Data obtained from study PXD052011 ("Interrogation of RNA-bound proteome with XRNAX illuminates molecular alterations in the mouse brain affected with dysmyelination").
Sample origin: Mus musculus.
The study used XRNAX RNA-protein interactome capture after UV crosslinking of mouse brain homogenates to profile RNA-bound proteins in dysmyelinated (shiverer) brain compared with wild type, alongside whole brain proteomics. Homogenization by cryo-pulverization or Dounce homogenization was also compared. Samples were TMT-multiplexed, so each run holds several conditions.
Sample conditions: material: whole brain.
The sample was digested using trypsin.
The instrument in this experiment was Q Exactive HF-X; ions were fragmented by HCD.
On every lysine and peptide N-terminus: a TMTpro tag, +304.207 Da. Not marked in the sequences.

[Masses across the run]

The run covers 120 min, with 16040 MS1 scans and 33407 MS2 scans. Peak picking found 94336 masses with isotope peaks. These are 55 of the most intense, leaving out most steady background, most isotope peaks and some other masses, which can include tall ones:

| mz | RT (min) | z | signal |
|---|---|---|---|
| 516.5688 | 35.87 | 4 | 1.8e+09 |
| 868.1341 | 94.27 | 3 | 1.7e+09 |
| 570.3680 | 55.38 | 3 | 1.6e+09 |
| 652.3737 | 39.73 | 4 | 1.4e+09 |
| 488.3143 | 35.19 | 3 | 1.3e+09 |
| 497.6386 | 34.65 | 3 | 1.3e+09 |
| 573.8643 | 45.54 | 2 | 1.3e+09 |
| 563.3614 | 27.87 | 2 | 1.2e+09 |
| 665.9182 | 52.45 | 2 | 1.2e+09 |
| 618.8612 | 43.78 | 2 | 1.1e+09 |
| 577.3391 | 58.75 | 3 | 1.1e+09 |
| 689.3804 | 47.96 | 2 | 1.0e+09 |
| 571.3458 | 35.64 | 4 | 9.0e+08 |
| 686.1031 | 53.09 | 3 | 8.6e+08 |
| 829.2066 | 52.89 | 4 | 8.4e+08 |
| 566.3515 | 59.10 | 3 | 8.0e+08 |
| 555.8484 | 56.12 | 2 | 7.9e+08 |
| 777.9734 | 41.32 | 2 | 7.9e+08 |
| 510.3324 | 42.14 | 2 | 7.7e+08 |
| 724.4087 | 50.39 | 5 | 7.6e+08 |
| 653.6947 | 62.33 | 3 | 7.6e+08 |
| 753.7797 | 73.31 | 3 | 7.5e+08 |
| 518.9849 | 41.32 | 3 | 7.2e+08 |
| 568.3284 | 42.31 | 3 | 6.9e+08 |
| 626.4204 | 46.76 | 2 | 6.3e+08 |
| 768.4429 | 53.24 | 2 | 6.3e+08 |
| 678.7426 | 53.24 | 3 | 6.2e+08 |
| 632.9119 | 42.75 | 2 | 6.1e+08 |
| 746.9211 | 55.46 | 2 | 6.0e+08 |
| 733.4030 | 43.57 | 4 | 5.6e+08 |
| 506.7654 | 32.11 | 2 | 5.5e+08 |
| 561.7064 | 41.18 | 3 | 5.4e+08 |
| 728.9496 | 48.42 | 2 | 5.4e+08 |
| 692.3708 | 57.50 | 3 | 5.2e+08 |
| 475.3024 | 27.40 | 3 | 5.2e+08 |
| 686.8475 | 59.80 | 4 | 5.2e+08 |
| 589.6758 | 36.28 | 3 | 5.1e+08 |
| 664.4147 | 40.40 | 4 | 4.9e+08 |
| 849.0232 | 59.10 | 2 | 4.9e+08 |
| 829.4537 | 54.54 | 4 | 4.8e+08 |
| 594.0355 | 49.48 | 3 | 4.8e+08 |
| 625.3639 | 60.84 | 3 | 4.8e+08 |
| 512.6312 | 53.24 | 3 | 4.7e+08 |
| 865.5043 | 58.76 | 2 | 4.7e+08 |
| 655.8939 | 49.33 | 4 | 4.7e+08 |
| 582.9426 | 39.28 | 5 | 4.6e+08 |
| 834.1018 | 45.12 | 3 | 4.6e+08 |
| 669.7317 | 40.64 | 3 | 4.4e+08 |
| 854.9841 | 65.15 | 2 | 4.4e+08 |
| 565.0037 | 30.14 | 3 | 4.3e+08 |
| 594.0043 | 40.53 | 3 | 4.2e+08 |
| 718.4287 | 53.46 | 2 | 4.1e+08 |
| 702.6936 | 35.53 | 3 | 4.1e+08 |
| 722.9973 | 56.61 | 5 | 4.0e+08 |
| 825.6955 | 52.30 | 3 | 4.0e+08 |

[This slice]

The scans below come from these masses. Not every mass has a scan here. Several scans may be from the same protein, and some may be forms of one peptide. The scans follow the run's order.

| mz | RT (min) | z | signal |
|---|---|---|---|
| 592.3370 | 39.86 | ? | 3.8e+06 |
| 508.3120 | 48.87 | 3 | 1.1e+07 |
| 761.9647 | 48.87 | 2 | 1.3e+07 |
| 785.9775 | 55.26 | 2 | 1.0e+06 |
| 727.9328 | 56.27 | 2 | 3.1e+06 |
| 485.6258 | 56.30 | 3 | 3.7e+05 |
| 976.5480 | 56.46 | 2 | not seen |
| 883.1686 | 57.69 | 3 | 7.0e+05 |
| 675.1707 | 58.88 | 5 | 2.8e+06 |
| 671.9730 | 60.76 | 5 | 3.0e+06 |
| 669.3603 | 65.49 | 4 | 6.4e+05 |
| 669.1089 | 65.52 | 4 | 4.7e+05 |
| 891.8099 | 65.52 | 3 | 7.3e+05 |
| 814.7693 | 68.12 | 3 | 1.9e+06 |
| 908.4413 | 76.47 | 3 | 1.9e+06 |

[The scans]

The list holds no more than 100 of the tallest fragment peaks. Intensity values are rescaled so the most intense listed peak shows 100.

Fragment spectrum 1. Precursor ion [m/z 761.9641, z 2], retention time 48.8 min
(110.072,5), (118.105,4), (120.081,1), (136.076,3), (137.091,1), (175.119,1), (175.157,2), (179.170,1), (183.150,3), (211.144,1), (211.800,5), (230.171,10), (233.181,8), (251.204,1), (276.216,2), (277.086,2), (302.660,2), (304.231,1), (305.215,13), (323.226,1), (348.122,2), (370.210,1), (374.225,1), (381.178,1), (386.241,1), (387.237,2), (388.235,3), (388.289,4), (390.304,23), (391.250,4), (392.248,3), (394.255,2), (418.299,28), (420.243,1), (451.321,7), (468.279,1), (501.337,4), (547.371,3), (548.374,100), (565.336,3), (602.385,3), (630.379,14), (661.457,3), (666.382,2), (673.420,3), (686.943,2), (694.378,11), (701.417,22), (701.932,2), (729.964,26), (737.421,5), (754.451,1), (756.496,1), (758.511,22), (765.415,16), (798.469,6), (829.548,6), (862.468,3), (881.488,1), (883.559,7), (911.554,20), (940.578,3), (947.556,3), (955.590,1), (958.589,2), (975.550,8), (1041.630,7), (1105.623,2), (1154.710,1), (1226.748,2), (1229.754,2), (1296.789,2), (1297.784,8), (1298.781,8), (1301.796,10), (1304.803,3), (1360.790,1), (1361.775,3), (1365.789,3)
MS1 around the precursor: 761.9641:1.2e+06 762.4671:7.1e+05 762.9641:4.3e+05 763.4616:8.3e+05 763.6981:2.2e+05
Leading candidate: IM[Oxidation]EAPIPK - 99%
Peaks accounted for:
int(PI-CO): 183.150
int(PI): 211.144
int(M[Oxidation]E): 277.086
intact tag: 305.215
int(M[Oxidation]EA): 348.122
a1: 390.304
b1: 418.299
y1: 451.321
b2-CH4SO: 501.337
y2: 548.374
b2: 565.336
b3-CH4SO: 630.379
y3: 661.457
a3: 666.382
b3: 694.378
b4-CH4SO: 701.417
precursor-CH4SO++: 729.964
a4: 737.421
y4: 758.511
b4: 765.415
b5-CH4SO: 798.469
y5: 829.548
b5: 862.468
b6-CH4SO: 911.554
y6-H2O: 940.578
a6: 947.556
y6: 958.589
b6: 975.550
y7-CH4SO: 1041.630
y7: 1105.623

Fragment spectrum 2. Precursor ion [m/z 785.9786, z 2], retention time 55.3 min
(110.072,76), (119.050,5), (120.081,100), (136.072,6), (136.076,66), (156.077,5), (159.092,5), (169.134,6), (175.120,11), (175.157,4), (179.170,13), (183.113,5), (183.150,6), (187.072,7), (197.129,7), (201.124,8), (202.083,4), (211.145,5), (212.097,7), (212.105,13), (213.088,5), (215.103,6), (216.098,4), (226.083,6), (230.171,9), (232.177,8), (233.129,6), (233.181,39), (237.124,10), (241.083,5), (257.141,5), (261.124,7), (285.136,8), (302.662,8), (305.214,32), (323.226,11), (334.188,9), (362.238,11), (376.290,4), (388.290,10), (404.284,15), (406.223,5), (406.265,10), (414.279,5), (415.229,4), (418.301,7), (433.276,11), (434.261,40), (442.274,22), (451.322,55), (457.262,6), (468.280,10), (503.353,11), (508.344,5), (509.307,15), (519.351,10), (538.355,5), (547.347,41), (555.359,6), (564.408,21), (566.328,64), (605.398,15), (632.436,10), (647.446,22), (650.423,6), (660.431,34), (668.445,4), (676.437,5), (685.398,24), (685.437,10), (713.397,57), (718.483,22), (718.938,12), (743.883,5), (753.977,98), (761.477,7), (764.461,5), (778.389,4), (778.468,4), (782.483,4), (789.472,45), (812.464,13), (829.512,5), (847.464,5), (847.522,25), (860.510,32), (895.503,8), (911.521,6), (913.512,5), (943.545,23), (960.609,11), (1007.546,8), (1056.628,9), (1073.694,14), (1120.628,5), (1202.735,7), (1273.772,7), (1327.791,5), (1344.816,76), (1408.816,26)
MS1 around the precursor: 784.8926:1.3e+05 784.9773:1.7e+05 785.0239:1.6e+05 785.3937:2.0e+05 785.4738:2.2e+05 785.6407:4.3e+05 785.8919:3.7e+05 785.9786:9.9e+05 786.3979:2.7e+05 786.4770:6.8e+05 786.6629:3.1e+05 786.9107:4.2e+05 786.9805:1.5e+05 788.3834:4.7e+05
Leading candidate: ELIEAM[Oxidation]LK - 99%
Peaks accounted for:
intact tag: 305.214
a1: 406.265
b1: 434.261
y1: 451.322
a2: 519.351
b2: 547.347
y2: 564.408
a3: 632.436
y3-CH4SO: 647.446
b3: 660.431
y4-CH4SO: 718.483
precursor-CH4SO++: 753.977
a4: 761.477
y4: 782.483
b4: 789.472
y5-CH4SO: 847.522
b5: 860.510
y5: 911.521
b6-CH4SO: 943.545
y6-CH4SO: 960.609
b6: 1007.546
b7-CH4SO: 1056.628
y7-CH4SO: 1073.694
b7: 1120.628

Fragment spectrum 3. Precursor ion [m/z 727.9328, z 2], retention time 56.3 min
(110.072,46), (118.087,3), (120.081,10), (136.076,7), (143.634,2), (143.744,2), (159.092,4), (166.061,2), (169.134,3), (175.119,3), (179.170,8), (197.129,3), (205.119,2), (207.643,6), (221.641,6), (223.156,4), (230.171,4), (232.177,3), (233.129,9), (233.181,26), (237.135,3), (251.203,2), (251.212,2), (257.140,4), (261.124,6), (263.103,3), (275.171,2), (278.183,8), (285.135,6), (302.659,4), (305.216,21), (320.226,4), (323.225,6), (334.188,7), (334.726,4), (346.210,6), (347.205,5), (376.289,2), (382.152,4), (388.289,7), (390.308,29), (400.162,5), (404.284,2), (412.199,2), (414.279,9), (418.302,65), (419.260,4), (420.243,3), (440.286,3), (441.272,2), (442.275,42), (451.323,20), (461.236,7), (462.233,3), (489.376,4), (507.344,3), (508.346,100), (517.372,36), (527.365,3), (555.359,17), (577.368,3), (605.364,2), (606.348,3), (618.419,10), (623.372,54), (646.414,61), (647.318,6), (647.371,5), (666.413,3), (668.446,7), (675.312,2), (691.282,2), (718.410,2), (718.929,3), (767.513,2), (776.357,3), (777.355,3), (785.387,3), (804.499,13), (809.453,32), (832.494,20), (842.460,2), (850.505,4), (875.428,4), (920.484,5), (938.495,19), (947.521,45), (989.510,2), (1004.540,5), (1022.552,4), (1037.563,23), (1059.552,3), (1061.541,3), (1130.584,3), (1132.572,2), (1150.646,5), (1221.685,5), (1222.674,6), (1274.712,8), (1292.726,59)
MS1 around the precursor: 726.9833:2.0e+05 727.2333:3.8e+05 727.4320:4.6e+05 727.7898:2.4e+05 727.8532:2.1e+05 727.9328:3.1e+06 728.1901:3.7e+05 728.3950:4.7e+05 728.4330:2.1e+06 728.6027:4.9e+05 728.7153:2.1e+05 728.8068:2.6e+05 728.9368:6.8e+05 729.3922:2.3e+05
Leading candidate: IVEWN[Deamidated]GK - 99%
Peaks accounted for:
immonium W: 159.092
intact tag: 305.216
a1: 390.308
b1: 418.302
y1: 451.323
y5-NH3++: 461.236
a2: 489.376
y2: 508.346
b2: 517.372
y3-H2O: 605.364
y3-NH3: 606.348
a3: 618.419
y3: 623.372
b3: 646.414
precursor-H2O++: 718.929
a4: 804.499
y4: 809.453
b4: 832.494
y5-H2O: 920.484
y5: 938.495
b5: 947.521
b6: 1004.540
y6: 1037.563

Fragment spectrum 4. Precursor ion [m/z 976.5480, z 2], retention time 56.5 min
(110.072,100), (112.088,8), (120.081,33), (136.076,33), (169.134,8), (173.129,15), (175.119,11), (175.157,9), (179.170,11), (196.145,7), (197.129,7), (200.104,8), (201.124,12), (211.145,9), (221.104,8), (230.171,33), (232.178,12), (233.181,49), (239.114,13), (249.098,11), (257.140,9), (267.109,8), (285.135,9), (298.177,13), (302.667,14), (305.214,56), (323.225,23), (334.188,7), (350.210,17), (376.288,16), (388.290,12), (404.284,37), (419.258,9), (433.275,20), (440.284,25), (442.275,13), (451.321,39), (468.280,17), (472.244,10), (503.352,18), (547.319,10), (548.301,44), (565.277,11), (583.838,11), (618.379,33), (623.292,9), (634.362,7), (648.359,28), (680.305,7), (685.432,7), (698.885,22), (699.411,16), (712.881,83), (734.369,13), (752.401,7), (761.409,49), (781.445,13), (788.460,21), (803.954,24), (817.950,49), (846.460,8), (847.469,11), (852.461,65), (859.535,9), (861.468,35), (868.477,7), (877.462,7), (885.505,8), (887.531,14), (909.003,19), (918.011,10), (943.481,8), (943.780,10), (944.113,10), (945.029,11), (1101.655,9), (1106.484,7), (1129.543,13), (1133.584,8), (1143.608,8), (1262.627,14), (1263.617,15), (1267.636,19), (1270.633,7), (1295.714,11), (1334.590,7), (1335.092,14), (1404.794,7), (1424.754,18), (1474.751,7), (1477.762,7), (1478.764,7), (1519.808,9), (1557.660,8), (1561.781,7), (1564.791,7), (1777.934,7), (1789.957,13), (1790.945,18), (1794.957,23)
Leading candidate: QDGEKEEPLSIV - 99%
Peaks accounted for:
int(PLS): 298.177
intact tag: 305.214
b1: 433.275
b2: 548.301
b6++: 648.359
b7++: 712.881
b4: 734.369
b8-H2O++: 752.401
b8++: 761.409
b9++: 817.950
b10-H2O++: 852.461
b10++: 861.468
b11-H2O++: 909.003
b11++: 918.011
b6: 1295.714
y10: 1404.794
b7: 1424.754

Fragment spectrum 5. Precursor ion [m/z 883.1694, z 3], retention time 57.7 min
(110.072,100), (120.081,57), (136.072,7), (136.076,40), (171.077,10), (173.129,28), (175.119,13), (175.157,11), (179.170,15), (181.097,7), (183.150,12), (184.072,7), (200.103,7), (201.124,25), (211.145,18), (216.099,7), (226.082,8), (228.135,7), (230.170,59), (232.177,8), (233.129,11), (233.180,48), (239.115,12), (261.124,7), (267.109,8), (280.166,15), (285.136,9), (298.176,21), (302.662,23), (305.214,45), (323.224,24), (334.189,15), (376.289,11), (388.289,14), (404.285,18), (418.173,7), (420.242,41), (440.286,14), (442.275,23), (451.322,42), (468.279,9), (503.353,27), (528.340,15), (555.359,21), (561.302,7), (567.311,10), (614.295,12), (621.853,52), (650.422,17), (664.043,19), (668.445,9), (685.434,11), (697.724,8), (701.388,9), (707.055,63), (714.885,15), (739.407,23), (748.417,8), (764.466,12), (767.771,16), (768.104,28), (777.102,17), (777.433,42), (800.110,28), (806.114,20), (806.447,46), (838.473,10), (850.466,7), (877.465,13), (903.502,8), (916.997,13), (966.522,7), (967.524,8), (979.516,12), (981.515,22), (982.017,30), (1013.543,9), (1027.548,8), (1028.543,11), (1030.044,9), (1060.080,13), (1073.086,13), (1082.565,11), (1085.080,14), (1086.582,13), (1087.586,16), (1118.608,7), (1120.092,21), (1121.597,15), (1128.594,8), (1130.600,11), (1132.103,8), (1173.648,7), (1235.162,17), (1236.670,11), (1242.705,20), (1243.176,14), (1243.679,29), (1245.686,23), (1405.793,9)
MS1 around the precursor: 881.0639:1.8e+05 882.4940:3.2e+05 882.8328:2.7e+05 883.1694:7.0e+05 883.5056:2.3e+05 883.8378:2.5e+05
Leading candidate: DFKQDGEKEEPLSIV picked at isotope +1 - 65%
Peaks accounted for:
immonium F: 120.081
intact tag: 305.214
b1: 420.242
y5: 528.340
b2: 567.311
b5++: 621.853
b7++: 714.885
b10++: 1060.080
b5: 1242.705

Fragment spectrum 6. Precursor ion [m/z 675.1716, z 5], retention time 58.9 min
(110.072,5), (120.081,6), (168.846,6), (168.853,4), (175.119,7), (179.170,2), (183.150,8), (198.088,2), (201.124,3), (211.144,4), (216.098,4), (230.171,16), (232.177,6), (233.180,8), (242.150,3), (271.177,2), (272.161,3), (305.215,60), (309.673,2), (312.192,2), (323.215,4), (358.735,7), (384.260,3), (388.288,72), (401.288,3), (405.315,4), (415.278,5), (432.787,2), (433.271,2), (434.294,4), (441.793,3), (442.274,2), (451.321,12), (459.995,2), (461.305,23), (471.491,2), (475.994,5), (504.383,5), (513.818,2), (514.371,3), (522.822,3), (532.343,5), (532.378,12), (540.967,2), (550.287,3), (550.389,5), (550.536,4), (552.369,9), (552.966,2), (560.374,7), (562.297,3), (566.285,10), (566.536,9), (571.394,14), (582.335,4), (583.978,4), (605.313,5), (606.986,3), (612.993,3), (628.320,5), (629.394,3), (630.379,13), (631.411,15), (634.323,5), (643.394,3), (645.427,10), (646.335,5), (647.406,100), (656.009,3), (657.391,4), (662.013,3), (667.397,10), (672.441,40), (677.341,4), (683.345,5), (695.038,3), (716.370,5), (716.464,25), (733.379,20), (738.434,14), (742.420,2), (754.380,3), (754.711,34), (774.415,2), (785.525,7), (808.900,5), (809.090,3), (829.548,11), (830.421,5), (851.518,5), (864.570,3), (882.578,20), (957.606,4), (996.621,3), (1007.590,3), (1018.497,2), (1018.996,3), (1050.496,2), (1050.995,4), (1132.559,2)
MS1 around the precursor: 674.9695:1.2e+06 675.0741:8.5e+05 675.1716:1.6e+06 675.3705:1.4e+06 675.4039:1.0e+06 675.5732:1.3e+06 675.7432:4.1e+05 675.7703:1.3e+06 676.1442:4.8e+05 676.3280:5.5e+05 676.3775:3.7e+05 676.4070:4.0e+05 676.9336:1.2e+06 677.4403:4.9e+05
Leading candidate: GM[Oxidation]HPNKEEHESFVDINPLTGIILR picked at isotope +1 - 95%
Peaks accounted for:
immonium H: 110.072
immonium F: 120.081
y1: 175.119
y2-NH3: 271.177
int(LTG): 272.161
intact tag: 305.215
int(PLT): 312.192
y3-NH3: 384.260
y3: 401.288
y8-H2O++: 432.787
y8++: 441.793
y4: 514.371
b9+++: 562.297
y5: 571.394
b3-CH4SO: 582.335
b10+++: 605.313
b3-H2O: 628.320
b11+++: 634.323
b3: 646.335
y6: 672.441
b12+++: 683.345
b13+++: 716.370
b14+++: 754.711
b8++: 774.415
y7: 785.525
b16+++: 830.421
y8-H2O: 864.570
y8: 882.578
y9: 996.621

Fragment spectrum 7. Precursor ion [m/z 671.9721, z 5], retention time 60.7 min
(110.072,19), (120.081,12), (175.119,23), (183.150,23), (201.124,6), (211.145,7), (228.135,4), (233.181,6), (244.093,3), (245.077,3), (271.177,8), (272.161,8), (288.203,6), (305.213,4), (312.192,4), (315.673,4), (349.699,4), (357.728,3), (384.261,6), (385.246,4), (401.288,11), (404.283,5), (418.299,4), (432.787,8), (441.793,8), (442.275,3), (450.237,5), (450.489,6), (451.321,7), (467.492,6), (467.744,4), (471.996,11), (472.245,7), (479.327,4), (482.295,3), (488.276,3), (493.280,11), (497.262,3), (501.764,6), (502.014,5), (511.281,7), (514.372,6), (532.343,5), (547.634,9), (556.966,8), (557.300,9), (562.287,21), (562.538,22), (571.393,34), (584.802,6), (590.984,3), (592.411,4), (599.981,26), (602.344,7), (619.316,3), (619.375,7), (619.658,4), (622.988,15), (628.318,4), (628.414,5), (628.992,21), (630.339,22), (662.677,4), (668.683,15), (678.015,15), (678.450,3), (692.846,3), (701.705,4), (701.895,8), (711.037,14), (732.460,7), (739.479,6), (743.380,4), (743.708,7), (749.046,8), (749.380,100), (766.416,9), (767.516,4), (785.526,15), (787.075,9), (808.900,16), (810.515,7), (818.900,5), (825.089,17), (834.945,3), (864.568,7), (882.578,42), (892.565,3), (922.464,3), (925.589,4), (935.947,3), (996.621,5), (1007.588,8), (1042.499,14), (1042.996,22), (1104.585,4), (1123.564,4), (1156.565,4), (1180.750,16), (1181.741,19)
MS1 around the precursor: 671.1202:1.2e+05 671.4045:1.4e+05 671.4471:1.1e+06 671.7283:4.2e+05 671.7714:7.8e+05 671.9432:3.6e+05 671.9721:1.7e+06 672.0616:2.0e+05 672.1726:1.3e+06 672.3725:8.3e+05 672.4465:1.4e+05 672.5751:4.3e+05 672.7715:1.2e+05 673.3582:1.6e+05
Leading candidate: GMHPNKEEHESFVDINPLTGIILR picked at isotope +1 - 99%
Peaks accounted for:
immonium H: 110.072
immonium F: 120.081
y1: 175.119
int(PL-CO): 183.150
int(PL): 211.145
int(IN): 228.135
y2-NH3: 271.177
int(LTG): 272.161
y2: 288.203
intact tag: 305.213
int(PLT): 312.192
b3++: 315.673
y3-NH3: 384.261
int(LTGI): 385.246
y3: 401.288
y8-H2O++: 432.787
y8++: 441.793
b2: 493.280
b8+++: 511.281
y4: 514.372
b9+++: 556.966
b9+++ M+1: 557.300
y5: 571.393
b10+++: 599.981
a3: 602.344
b11+++: 628.992
b3: 630.339
b12+++: 678.015
b7++: 701.895
b13+++: 711.037
b14+++: 749.380
b8++: 766.416
y7-H2O: 767.516
y7: 785.526
b15+++: 787.075
b16+++: 825.089
b9++: 834.945
y8-H2O: 864.568
y8: 882.578
y9: 996.621
b14++: 1123.564

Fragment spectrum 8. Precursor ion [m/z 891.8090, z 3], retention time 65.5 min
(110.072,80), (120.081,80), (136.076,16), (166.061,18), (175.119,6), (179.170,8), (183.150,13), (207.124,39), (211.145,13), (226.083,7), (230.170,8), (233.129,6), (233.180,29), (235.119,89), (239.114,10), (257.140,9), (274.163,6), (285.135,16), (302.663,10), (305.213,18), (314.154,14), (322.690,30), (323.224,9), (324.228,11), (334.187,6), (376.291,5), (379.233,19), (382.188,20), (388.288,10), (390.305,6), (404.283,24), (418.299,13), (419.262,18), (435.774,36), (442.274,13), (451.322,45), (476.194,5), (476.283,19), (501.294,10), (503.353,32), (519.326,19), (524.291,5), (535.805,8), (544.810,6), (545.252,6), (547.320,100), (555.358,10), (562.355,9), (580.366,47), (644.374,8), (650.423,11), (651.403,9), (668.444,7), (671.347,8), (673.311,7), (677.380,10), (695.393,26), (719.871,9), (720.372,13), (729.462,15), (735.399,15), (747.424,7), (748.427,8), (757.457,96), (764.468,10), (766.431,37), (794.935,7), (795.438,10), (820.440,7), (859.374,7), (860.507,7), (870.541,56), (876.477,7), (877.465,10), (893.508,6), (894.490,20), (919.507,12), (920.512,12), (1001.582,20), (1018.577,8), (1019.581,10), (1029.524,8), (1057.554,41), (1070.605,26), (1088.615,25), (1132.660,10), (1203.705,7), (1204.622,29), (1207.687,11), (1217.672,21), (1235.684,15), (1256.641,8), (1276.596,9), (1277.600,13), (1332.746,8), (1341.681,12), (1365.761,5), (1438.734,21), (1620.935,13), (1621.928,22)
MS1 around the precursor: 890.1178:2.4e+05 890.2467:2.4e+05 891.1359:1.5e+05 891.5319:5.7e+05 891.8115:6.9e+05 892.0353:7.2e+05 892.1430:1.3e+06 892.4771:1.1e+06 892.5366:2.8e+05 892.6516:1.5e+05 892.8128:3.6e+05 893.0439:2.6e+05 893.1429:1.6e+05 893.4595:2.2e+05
Leading candidate: NGAPIIMSFPHFYQADEK - 99%
Peaks accounted for:
immonium H: 110.072
immonium F: 120.081
immonium Y: 136.076
int(PI-CO): 183.150
int(PH-CO): 207.124
int(PI): 211.145
int(PH): 235.119
int(HF-CO): 257.140
int(HF): 285.135
int(PII): 324.228
int(FPH): 382.188
b1: 419.262
y1: 451.322
b2: 476.283
a3: 519.326
int(PHFY): 545.252
b3: 547.320
y2-H2O: 562.355
y2: 580.366
b4: 644.374
y8++: 671.347
int(PHFYQ): 673.311
y3-H2O: 677.380
y3: 695.393
y9++: 719.871
y9++ M+1: 720.372
a5: 729.462
b11++: 735.399
y4-H2O: 748.427
b5: 757.457
y4: 766.431
b6: 870.541
y5-H2O: 876.477
y5-NH3: 877.465
y5: 894.490
b7: 1001.582
y6: 1057.554
b8-H2O: 1070.605
b8: 1088.615
y7: 1204.622
a9: 1207.687
b9-H2O: 1217.672
b9: 1235.684
b10: 1332.746
y8: 1341.681
y9: 1438.734

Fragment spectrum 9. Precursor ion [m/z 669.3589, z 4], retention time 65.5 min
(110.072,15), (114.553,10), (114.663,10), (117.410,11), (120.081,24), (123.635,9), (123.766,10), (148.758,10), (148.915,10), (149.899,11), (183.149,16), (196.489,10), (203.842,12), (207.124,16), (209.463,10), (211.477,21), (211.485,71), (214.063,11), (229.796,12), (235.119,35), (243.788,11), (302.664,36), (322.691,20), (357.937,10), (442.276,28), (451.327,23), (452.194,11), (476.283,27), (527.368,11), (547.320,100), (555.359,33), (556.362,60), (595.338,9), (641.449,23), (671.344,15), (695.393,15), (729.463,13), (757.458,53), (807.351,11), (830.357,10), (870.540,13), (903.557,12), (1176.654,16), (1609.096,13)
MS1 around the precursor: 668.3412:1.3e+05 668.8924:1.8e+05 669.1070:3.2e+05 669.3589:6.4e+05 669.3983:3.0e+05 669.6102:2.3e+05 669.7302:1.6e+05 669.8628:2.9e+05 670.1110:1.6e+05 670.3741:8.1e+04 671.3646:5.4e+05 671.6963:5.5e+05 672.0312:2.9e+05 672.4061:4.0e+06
Leading candidate: NGAPIIMSFPHFYQADEK picked at isotope +1 - 90%
Peaks accounted for:
immonium H: 110.072
immonium F: 120.081
y1: 451.327
b2: 476.283
b3: 547.320
y8++: 671.344
y3: 695.393
a5: 729.463
b5: 757.458
b6: 870.540

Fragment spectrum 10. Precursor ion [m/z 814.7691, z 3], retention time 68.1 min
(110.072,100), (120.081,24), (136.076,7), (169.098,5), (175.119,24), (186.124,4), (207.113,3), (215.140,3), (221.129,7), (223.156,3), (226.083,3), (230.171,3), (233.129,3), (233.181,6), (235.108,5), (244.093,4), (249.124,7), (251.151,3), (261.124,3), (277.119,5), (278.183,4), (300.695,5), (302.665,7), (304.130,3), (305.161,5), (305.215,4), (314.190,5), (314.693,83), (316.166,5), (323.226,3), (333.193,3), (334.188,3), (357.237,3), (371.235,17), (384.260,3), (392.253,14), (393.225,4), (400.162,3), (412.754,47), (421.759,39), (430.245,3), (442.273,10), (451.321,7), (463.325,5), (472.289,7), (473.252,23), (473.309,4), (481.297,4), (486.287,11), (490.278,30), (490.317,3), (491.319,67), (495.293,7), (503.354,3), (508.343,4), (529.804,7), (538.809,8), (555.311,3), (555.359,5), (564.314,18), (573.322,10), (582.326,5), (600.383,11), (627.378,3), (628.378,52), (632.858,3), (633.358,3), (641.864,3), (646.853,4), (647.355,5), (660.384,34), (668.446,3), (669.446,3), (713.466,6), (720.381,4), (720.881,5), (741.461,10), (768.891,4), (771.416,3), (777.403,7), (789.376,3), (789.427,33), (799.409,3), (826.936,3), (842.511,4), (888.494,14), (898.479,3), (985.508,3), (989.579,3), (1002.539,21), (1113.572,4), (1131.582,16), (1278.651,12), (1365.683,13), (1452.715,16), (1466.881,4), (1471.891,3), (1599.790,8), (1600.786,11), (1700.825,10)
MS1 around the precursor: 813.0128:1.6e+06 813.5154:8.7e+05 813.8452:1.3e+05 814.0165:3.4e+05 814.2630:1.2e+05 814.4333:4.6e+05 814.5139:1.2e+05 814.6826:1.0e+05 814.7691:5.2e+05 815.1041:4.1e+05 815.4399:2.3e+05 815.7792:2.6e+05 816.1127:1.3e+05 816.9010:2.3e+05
Leading candidate: SVHITFSSFENVEGLPAFR picked at isotope +1 - 99%
Peaks accounted for:
immonium H: 110.072
immonium F: 120.081
int(PA): 169.098
y1: 175.119
int(FS-CO): 207.113
int(IT): 215.140
int(TF-CO): 221.129
int(HI-CO): 223.156
int(EN-H2O): 226.083
int(FS): 235.108
int(EN): 244.093
int(TF): 249.124
int(HI): 251.151
int(FE): 277.119
y2-NH3: 305.161
intact tag: 305.215
b3++: 314.693
int(PAF): 316.166
b4++: 371.235
b1: 392.253
y3: 393.225
b5-H2O++: 412.754
b5++: 421.759
a2: 463.325
y4-NH3: 473.252
b2-H2O: 473.309
b6-H2O++: 486.287
y4: 490.278
b2: 491.319
b6++: 495.293
b7-H2O++: 529.804
b7++: 538.809
b8-H2O++: 573.322
b8++: 582.326
a3: 600.383
b3: 628.378
b9-H2O++: 646.853
b9-H2O++ M+1: 647.355
y6: 660.384
a4: 713.466
b10++: 720.381
b10++ M+1: 720.881
b4: 741.461
b11-NH3++: 768.891
y7-H2O: 771.416
b11++: 777.403
y7: 789.427
b12++: 826.936
b5: 842.511
y8: 888.494
y9-NH3: 985.508
b6: 989.579
y9: 1002.539
y10-H2O: 1113.572
y10: 1131.582
y11: 1278.651
y12: 1365.683
y13: 1452.715
y14: 1599.790
y14 M+1: 1600.786
y15: 1700.825

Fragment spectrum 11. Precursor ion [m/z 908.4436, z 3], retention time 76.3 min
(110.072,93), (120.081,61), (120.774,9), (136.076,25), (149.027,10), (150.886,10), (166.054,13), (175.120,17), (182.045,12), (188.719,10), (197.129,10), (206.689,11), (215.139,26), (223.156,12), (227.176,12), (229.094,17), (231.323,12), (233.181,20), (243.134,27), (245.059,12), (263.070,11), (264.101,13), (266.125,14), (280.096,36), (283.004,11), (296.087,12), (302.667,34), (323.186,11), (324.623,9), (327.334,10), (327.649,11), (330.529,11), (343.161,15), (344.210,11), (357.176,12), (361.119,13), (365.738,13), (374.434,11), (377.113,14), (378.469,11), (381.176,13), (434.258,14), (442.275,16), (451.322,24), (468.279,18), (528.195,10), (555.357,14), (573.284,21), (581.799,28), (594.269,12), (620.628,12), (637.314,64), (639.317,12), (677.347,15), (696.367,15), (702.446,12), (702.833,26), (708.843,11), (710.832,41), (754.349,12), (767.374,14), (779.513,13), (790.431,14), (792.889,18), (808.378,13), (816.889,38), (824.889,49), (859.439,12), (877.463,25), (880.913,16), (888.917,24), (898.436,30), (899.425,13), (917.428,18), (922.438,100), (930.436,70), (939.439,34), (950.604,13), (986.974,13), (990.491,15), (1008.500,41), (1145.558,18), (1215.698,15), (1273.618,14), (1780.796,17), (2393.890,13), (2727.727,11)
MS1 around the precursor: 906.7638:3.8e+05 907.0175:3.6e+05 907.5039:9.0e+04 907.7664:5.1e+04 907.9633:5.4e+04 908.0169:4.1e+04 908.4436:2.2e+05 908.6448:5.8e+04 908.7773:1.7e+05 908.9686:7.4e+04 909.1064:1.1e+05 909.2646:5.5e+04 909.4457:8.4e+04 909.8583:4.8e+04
Leading candidate: EENLSMHQMLDQTLLELNNM[Oxidation] - 75% / EENLSMHQM[Oxidation]LDQTLLELNNM - 25%
Too few site-determining ions to place the modification firmly.
Peaks accounted for, taking the likeliest candidate:
immonium H: 110.072
y1: 166.054
y2-NH3: 263.070
y2: 280.096
int(ENL): 357.176
y3-NH3: 377.113
b1: 434.258
b7++: 573.284
b8++: 637.314
b3: 677.347
b9++: 702.833
b4: 790.431
b11-NH3++: 808.378
b11++: 816.889
b5: 877.463
b12++: 880.913
b13-H2O++: 922.438
b6-H2O: 990.491
b6: 1008.500
b7: 1145.558
b8: 1273.618

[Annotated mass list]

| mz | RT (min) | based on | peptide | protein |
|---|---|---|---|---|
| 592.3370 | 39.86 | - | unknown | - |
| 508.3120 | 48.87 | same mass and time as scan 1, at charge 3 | IM[Oxidation]EAPIPK | Hmgn5 |
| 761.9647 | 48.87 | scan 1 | IM[Oxidation]EAPIPK | Hmgn5 |
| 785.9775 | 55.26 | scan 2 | ELIEAM[Oxidation]LK | Scarb2 |
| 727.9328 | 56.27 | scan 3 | IVEWN[Deamidated]GK | Scarb2 |
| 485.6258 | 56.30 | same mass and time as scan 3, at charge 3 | IVEWN[Deamidated]GK | Scarb2 |
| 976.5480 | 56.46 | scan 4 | QDGEKEEPLSIV | Hmgn5 |
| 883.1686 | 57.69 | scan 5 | DFKQDGEKEEPLSIV picked at isotope +1 (uncertain) | Hmgn5, if the peptide is right |
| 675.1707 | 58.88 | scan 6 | GM[Oxidation]HPNKEEHESFVDINPLTGIILR picked at isotope +1 | Scarb2 |
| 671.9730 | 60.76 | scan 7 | GMHPNKEEHESFVDINPLTGIILR picked at isotope +1 | Scarb2 |
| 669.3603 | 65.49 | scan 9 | NGAPIIMSFPHFYQADEK picked at isotope +1 | Scarb2 |
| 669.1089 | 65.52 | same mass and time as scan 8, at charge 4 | NGAPIIMSFPHFYQADEK | Scarb2 |
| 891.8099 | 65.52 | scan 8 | NGAPIIMSFPHFYQADEK | Scarb2 |
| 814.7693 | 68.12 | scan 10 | SVHITFSSFENVEGLPAFR picked at isotope +1 | Scarb2 |
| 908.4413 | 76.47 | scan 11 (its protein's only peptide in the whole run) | EENLSMHQMLDQTLLELNNM[Oxidation] (site uncertain) | Tpm1 (rests on one peptide) |

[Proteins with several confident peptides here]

- Scans 1 and 4: 2 peptides of High mobility group nucleosome-binding domain-containing protein 5 (Hmgn5, Q9JL35). These scans cover residues 84-91 and 395-406 of its 406 residues. Scan 5 may belong here too.
- Scans 2, 3, 6, 7, 8, 9 and 10: 5 peptides of Lysosome membrane protein 2 (Scarb2, O35114). These scans cover residues 154-161, 228-234, 276-294, 331-348 and 355-378 of its 478 residues.